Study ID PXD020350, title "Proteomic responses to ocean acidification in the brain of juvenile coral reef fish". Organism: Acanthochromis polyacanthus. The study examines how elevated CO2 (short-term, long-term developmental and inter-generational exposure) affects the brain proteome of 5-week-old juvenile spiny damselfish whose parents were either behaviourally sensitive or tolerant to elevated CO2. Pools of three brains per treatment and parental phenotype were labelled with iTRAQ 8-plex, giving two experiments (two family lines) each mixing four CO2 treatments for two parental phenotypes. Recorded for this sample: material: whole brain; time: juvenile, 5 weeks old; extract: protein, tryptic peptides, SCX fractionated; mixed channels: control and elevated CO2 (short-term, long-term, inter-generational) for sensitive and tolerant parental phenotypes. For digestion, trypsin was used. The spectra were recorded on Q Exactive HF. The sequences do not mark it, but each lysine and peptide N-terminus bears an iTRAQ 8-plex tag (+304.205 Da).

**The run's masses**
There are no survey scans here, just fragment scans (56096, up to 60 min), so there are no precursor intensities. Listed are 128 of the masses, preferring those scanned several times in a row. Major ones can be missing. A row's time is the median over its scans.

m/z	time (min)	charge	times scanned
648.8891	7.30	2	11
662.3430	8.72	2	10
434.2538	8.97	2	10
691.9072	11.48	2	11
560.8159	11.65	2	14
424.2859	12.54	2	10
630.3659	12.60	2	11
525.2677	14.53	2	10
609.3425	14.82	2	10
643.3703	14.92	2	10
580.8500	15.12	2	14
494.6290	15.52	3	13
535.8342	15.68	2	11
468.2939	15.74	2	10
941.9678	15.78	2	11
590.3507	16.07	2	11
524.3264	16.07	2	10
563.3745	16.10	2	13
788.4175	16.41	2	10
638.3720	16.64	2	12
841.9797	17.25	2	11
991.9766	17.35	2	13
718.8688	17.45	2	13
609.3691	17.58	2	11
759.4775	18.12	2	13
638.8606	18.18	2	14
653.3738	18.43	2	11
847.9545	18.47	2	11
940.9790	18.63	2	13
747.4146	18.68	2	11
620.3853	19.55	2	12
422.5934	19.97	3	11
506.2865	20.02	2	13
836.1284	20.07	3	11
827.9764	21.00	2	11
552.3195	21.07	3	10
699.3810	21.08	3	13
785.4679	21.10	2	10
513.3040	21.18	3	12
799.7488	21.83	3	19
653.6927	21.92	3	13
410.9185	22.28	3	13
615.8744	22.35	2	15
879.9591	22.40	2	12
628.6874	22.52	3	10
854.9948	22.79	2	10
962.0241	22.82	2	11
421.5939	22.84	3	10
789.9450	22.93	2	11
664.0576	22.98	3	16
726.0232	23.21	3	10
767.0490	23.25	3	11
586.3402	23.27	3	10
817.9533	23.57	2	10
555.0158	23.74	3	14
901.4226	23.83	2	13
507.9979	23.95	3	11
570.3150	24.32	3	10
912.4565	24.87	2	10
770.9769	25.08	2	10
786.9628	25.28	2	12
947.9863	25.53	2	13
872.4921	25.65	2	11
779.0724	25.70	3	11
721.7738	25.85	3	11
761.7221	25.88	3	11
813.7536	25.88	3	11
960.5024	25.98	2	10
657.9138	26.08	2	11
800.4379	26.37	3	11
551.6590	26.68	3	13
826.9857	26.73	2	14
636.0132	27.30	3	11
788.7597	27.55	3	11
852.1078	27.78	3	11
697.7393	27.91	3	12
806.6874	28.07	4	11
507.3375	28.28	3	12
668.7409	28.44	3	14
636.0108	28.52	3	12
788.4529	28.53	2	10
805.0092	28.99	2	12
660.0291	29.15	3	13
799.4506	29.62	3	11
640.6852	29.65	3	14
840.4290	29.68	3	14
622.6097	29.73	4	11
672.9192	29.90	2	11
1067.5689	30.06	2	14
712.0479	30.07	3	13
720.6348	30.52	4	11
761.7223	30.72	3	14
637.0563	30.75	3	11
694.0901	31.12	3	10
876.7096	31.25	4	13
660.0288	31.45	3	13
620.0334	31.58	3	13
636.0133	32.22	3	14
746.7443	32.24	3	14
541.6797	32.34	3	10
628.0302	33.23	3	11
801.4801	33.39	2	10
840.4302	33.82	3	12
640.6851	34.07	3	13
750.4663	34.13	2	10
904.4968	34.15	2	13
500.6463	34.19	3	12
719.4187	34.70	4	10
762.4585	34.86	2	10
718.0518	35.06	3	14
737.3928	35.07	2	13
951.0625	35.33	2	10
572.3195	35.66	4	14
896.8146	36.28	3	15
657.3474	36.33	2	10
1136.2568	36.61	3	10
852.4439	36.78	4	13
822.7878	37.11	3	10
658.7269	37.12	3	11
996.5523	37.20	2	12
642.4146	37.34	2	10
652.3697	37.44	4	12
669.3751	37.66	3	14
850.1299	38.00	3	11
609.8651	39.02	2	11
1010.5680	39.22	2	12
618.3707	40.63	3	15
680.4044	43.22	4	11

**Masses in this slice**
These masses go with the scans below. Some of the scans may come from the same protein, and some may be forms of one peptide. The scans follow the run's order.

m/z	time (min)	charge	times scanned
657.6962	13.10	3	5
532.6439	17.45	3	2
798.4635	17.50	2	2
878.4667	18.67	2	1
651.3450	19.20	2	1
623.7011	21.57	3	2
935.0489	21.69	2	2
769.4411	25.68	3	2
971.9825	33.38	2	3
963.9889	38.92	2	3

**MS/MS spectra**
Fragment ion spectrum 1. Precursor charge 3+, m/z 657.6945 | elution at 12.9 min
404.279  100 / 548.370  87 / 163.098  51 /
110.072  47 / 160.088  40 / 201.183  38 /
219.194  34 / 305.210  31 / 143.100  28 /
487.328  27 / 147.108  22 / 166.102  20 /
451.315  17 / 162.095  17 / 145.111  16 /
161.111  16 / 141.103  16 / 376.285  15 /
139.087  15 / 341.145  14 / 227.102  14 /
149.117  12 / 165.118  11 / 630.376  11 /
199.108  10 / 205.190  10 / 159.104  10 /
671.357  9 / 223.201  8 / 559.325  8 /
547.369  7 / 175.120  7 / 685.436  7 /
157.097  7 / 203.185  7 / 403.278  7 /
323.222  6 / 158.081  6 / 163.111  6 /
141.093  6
Ions assigned: 451.315 (y1), 548.370 (y2), 685.436 (y3), 671.357 (y11++), 404.279 (b1), 630.376 (b3), 376.285 (a1), 341.145 (int. PAGD), 110.072 (imm H), 305.210 (cleaved tag)
Best hit: VPEPAGDGSATHPK (90%)
Protein: Alpha-adducin (A0A3Q1FI44)

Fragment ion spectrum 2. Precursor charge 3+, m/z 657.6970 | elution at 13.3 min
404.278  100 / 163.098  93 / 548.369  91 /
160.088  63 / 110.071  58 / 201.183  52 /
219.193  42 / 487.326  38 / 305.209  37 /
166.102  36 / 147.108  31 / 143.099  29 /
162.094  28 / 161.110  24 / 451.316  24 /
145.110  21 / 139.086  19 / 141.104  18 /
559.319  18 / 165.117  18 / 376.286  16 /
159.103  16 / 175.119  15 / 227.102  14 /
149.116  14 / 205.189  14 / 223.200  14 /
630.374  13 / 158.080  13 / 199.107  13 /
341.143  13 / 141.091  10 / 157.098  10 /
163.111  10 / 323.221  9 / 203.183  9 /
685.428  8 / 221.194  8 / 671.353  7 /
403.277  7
Same precursor as scan 1 and at about the same time. The peaks in common include that scan's b1, b3, y1, y2, y3 and y11++.
Ions assigned: 451.316 (y1), 548.369 (y2), 685.428 (y3), 671.353 (y11++), 404.278 (b1), 630.374 (b3), 376.286 (a1), 341.143 (int. PAGD), 110.071 (imm H), 305.209 (cleaved tag)
Best hit: VPEPAGDGSATHPK (90%)
Protein: Alpha-adducin (A0A3Q1FI44)

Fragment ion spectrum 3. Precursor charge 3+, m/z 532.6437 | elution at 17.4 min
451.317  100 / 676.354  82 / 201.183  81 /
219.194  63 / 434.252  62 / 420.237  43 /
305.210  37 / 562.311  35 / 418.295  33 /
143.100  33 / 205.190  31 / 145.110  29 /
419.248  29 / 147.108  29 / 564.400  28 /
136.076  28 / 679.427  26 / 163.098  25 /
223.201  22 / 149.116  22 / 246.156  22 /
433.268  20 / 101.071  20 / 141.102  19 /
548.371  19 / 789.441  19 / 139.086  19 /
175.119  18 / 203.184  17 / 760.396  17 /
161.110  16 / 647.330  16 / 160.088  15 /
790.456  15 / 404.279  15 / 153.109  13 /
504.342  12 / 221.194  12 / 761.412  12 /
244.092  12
Ions assigned: 451.317 (y1), 564.400 (y2), 679.427 (y3), 434.252 (b1), 562.311 (b2), 676.354 (b3), 789.441 (b4), 790.456 (y4-NH3), 101.071 (imm Q), 305.210 (cleaved tag)
Best hit: EQNLQDIK (99%)
Protein: Alpha-adducin (A0A3Q1FI44)

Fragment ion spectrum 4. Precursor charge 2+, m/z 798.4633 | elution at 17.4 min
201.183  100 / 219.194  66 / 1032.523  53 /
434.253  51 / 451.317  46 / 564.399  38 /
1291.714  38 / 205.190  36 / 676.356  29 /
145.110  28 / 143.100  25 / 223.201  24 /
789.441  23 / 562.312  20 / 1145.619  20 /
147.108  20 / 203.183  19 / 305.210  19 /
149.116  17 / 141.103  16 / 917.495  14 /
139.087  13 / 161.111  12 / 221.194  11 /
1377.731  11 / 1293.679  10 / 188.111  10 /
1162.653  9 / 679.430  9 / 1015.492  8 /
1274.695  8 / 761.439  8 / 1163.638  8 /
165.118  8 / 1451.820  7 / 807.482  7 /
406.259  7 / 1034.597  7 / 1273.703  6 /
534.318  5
Same neutral mass as scan 3, in a different charge state and at about the same time. Shared peaks include that scan's b1, b2, b3, b4, y1, y2 and y3.
Ions assigned: 451.317 (y1), 564.399 (y2), 679.430 (y3), 807.482 (y4), 1034.597 (y6), 1162.653 (y7), 434.253 (b1), 562.312 (b2), 676.356 (b3), 789.441 (b4), 917.495 (b5), 1032.523 (b6), 1145.619 (b7), 1015.492 (b6-NH3), 406.259 (a1), 534.318 (a2), 761.439 (a4), 305.210 (cleaved tag)
Best hit: EQNLQDIK (99%)
Protein: Alpha-adducin (A0A3Q1FI44)

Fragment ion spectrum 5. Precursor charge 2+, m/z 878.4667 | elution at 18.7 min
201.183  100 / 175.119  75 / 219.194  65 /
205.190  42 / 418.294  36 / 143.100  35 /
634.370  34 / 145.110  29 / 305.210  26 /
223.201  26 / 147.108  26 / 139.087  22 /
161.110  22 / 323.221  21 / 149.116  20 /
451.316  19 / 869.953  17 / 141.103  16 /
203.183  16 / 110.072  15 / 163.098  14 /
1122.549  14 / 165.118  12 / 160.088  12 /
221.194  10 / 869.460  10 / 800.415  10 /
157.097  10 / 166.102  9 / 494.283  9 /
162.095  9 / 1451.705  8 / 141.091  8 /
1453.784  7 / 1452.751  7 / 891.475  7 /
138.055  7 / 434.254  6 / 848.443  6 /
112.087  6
Ions assigned: 175.119 (y1), 494.283 (y3), 1122.549 (y8), 418.294 (b1), 634.370 (b3), 891.475 (b5), 869.460 (p-H2O++), 869.953 (p-NH3++), 112.087 (imm R-NH3), 305.210 (cleaved tag)
Best hit: LTDQELEEYRR (90%)
Protein: Alpha-adducin (A0A3Q1FI44)

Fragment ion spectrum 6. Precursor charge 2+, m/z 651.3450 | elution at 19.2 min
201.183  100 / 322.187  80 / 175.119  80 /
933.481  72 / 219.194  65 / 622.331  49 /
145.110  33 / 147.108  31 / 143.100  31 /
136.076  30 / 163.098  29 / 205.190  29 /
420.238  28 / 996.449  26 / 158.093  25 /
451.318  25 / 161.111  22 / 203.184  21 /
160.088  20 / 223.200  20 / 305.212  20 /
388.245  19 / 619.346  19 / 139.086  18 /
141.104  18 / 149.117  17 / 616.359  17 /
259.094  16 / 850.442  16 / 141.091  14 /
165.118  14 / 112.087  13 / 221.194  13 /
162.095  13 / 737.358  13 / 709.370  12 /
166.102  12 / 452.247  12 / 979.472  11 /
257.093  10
Ions assigned: 175.119 (y1), 622.331 (y5), 737.358 (y6), 850.442 (y7), 452.247 (b1), 158.093 (y1-NH3), 616.359 (b3-CH4SO), 619.346 (p-CH4SO++), 112.087 (imm R-NH3), 136.076 (imm Y), 305.212 (cleaved tag)
Best hit: M[Oxidation]LDNLGYR (99%)
Protein: Alpha-adducin (A0A3Q1FI44)

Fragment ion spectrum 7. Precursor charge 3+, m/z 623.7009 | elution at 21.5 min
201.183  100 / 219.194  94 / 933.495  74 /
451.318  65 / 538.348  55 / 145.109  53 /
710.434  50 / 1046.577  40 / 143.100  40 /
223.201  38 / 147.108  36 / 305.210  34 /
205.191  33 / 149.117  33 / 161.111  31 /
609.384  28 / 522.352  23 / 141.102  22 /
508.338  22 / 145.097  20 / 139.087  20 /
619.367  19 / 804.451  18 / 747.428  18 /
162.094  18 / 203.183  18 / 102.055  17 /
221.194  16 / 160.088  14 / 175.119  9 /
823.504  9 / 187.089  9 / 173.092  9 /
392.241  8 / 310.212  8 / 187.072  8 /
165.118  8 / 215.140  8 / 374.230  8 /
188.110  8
Ions assigned: 451.318 (y1), 538.348 (y2), 609.384 (y3), 710.434 (y4), 392.241 (b1), 619.367 (b3), 747.428 (b4), 804.451 (b5), 933.495 (b6), 1046.577 (b7), 102.055 (imm E), 305.210 (cleaved tag)
Best hit: SLNQGELITASK (99%)
Protein: Alpha-adducin (A0A3Q1FI44)

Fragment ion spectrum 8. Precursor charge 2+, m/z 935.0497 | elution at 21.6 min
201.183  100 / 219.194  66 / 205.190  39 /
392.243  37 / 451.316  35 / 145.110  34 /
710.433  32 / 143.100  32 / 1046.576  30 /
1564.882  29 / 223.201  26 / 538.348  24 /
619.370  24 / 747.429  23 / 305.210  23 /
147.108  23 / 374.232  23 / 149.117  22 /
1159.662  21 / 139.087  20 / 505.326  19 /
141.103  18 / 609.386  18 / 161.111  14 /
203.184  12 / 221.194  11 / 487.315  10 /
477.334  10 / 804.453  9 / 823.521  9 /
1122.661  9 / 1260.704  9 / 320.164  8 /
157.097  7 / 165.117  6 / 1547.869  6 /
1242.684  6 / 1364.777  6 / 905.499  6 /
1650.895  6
The same neutral mass as scan 7, in a different charge state and at about the same time. Shared peaks include that scan's b3, b4, b5, b7, y1, y2, y3 and y4.
Ions assigned: 451.316 (y1), 538.348 (y2), 609.386 (y3), 710.433 (y4), 823.521 (y5), 1122.661 (y8), 1364.777 (y10), 392.243 (b1), 505.326 (b2), 619.370 (b3), 747.429 (b4), 804.453 (b5), 1046.576 (b7), 1159.662 (b8), 1260.704 (b9), 487.315 (b2-H2O), 1242.684 (b9-H2O), 477.334 (a2), 305.210 (cleaved tag)
Best hit: SLNQGELITASK (99%)
Protein: Alpha-adducin (A0A3Q1FI44)

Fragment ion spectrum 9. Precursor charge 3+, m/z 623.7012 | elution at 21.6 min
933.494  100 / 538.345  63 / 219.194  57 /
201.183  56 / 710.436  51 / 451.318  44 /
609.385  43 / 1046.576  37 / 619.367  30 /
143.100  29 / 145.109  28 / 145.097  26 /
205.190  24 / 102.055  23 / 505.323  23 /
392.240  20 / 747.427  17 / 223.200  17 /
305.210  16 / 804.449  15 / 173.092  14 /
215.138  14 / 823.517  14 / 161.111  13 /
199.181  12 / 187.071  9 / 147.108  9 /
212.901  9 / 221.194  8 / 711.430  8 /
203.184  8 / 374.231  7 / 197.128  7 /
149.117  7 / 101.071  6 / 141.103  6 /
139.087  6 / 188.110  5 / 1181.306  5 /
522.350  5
Same precursor as scan 7 and at about the same time. Recurring here: that scan's b4, b5, b6, b7, y1, y2, y3 and y4.
Ions assigned: 451.318 (y1), 538.345 (y2), 609.385 (y3), 710.436 (y4), 823.517 (y5), 392.240 (b1), 505.323 (b2), 619.367 (b3), 747.427 (b4), 804.449 (b5), 933.494 (b6), 1046.576 (b7), 145.097 (int. TA-CO), 173.092 (int. TA), 187.071 (int. GE), 197.128 (int. IT-H2O), 215.138 (int. IT), 101.071 (imm Q), 102.055 (imm E), 305.210 (cleaved tag)
Best hit: SLNQGELITASK (99%)
Protein: Alpha-adducin (A0A3Q1FI44)

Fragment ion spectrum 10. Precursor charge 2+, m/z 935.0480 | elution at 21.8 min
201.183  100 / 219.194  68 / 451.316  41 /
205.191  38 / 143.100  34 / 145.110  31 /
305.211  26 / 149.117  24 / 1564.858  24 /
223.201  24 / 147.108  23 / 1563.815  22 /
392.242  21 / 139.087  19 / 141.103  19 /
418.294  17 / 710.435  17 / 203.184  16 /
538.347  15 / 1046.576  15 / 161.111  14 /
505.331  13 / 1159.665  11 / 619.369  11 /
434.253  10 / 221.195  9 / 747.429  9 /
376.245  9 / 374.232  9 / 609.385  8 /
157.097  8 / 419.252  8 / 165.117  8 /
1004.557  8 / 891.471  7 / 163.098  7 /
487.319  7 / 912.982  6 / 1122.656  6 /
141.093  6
The same neutral mass as scan 9, in a different charge state and at about the same time. The peaks in common include scan 9's b2, b3, b4, b7, y1, y2, y3 and y4.
Ions assigned: 451.316 (y1), 538.347 (y2), 609.385 (y3), 710.435 (y4), 1122.656 (y8), 392.242 (b1), 505.331 (b2), 619.369 (b3), 747.429 (b4), 1046.576 (b7), 1159.665 (b8), 487.319 (b2-H2O), 305.211 (cleaved tag)
Best hit: SLNQGELITASK (99%)
Protein: Alpha-adducin (A0A3Q1FI44)

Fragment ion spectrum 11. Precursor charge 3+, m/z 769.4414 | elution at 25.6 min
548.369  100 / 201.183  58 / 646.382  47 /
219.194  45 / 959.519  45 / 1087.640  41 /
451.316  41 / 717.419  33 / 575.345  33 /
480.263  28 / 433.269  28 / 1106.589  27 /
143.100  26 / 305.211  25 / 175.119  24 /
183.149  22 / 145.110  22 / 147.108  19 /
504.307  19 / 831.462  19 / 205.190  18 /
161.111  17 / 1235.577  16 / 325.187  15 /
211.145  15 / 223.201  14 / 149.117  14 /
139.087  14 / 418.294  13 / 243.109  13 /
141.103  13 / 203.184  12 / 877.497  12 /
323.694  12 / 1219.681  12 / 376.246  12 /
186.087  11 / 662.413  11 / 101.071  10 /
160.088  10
Ions assigned: 451.316 (y1), 548.369 (y2), 662.413 (y3), 877.497 (y5), 1087.640 (y7), 433.269 (b1), 504.307 (b2), 575.345 (b3), 646.382 (b4), 717.419 (b5), 831.462 (b6), 959.519 (b7), 1106.589 (b8), 1219.681 (b9), 183.149 (int. IP-CO), 186.087 (int. AN), 211.145 (int. IP), 243.109 (int. NQ), 325.187 (int. PLN), 101.071 (imm Q), 305.211 (cleaved tag)
Best hit: QAAAANQFIPLNTNPK (99%)
Protein: Alpha-adducin (A0A3Q1FI44)

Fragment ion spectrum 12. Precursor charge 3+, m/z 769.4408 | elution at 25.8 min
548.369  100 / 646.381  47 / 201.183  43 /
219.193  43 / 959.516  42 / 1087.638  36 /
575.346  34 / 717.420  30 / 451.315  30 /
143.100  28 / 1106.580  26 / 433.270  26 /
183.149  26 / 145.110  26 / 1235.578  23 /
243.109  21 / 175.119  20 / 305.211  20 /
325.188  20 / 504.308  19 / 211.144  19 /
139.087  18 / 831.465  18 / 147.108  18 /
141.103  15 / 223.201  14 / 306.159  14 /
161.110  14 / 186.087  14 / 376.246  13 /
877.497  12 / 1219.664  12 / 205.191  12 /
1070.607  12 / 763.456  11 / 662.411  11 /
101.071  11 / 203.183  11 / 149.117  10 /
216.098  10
The same precursor as scan 11 and at about the same time. Shared peaks include that scan's b7, b8, b9, y1, y2, y3, y5 and y7.
Ions assigned: 451.315 (y1), 548.369 (y2), 662.411 (y3), 763.456 (y4), 877.497 (y5), 1087.638 (y7), 433.270 (b1), 504.308 (b2), 575.346 (b3), 646.381 (b4), 717.420 (b5), 831.465 (b6), 959.516 (b7), 1106.580 (b8), 1219.664 (b9), 1070.607 (y7-NH3), 183.149 (int. IP-CO), 186.087 (int. AN), 211.144 (int. IP), 216.098 (int. NT), 243.109 (int. NQ), 325.188 (int. PLN), 101.071 (imm Q), 305.211 (cleaved tag)
Best hit: QAAAANQFIPLNTNPK (99%)
Protein: Alpha-adducin (A0A3Q1FI44)

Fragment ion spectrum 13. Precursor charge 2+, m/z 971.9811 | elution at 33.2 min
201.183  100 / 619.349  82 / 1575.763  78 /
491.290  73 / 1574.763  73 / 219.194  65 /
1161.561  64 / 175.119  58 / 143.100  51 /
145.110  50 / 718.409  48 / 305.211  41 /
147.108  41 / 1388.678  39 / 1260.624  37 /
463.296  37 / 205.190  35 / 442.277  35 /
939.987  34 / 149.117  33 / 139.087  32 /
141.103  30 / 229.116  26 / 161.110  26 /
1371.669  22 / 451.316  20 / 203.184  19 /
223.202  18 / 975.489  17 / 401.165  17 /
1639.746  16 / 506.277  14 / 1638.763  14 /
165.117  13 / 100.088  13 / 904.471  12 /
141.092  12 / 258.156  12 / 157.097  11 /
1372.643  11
Ions assigned: 175.119 (y1), 506.277 (y4), 491.290 (b1), 619.349 (b2), 718.409 (b3), 904.471 (b5), 258.156 (y2-CH4SO), 442.277 (y4-CH4SO), 975.489 (y8-CH4SO), 1260.624 (y11-CH4SO), 1388.678 (y12-CH4SO), 463.296 (a1), 939.987 (p-CH4SO++), 305.211 (cleaved tag)
Best hit: WQVGEQEFEALM[Oxidation]R (99%)
Protein: Alpha-adducin (A0A3Q1FI44)

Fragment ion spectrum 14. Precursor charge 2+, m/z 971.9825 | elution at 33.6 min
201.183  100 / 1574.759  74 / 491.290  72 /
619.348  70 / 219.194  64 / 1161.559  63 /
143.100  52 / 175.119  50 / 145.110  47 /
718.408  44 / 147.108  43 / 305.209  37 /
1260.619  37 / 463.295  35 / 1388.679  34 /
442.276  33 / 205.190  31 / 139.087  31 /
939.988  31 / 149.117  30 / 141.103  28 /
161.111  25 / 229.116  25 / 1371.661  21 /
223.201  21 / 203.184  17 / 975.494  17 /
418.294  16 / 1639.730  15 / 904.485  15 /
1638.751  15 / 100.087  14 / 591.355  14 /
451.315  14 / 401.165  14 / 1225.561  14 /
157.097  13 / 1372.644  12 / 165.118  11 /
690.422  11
Same precursor as scan 13 and at about the same time. Recurring here: that scan's b1, b2, b3, b5 and y1.
Ions assigned: 175.119 (y1), 1225.561 (y10), 491.290 (b1), 619.348 (b2), 718.408 (b3), 904.485 (b5), 442.276 (y4-CH4SO), 975.494 (y8-CH4SO), 1260.619 (y11-CH4SO), 1388.679 (y12-CH4SO), 463.295 (a1), 591.355 (a2), 690.422 (a3), 939.988 (p-CH4SO++), 305.209 (cleaved tag)
Best hit: WQVGEQEFEALM[Oxidation]R (90%)
Protein: Alpha-adducin (A0A3Q1FI44)

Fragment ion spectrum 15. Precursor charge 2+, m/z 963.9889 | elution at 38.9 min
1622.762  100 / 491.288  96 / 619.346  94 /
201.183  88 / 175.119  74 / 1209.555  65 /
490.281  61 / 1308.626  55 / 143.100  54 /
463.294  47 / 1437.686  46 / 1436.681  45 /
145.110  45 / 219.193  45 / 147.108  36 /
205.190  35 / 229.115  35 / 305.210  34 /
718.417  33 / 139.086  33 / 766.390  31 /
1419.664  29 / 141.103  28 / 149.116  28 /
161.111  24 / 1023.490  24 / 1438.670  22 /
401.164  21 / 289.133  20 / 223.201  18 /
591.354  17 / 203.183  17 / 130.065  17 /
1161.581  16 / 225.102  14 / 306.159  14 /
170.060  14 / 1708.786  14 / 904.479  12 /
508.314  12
Relative to scan 13, this peptide measures about 15.98 Da lighter. Shared peaks include scan 13's b1, b2, b3, b5 and y1. Moved by the same mass: that scan's y4 to 490.281.
Ions assigned: 175.119 (y1), 306.159 (y2), 490.281 (y4), 766.390 (y6), 1023.490 (y8), 1209.555 (y10), 1308.626 (y11), 1436.681 (y12), 491.288 (b1), 619.346 (b2), 718.417 (b3), 904.479 (b5), 1161.581 (b7), 1437.686 (b9), 289.133 (y2-NH3), 463.294 (a1), 591.354 (a2), 305.210 (cleaved tag)
Best hit: WQVGEQEFEALMR (99%)
Protein: Alpha-adducin (A0A3Q1FI44)

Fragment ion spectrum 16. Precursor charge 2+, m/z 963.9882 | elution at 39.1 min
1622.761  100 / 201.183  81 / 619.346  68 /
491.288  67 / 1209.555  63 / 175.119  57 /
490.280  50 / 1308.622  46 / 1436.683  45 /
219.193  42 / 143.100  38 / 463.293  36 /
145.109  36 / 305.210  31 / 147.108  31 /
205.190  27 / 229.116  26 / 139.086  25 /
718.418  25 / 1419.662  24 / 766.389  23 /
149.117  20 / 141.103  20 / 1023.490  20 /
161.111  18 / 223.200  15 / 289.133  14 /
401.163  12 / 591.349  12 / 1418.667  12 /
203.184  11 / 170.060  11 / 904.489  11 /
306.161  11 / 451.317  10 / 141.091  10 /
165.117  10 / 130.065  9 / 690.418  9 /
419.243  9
The same precursor as scan 15 and at about the same time. The peaks in common include scan 15's y1, y2, y4, y6, y8, y10, y11 and y12.
Ions assigned: 175.119 (y1), 306.161 (y2), 419.243 (y3), 490.280 (y4), 766.389 (y6), 1023.490 (y8), 1209.555 (y10), 1308.622 (y11), 1436.683 (y12), 491.288 (b1), 619.346 (b2), 718.418 (b3), 904.489 (b5), 289.133 (y2-NH3), 1418.667 (y12-H2O), 463.293 (a1), 591.349 (a2), 690.418 (a3), 305.210 (cleaved tag)
Best hit: WQVGEQEFEALMR (99%)
Protein: Alpha-adducin (A0A3Q1FI44)

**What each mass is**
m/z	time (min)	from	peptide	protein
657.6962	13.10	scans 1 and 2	VPEPAGDGSATHPK	Alpha-adducin (A0A3Q1FI44)
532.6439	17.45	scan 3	EQNLQDIK	Alpha-adducin (A0A3Q1FI44)
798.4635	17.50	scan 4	EQNLQDIK	Alpha-adducin (A0A3Q1FI44)
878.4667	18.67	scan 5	LTDQELEEYRR	Alpha-adducin (A0A3Q1FI44)
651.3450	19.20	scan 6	M[Oxidation]LDNLGYR	Alpha-adducin (A0A3Q1FI44)
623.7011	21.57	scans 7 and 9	SLNQGELITASK	Alpha-adducin (A0A3Q1FI44)
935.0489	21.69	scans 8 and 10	SLNQGELITASK	Alpha-adducin (A0A3Q1FI44)
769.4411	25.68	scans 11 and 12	QAAAANQFIPLNTNPK	Alpha-adducin (A0A3Q1FI44)
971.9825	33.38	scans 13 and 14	WQVGEQEFEALM[Oxidation]R	Alpha-adducin (A0A3Q1FI44)
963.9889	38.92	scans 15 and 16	WQVGEQEFEALMR	Alpha-adducin (A0A3Q1FI44)

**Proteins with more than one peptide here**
- Scans 1, 2, 3, 4, 5, 6, 7, 8, 9, 10, 11, 12, 13, 14, 15 and 16: 7 peptides of Alpha-adducin (A0A3Q1FI44). These scans cover residues 355-389, 481-496, 507-514, 532-543 and 567-577 of its 833 residues.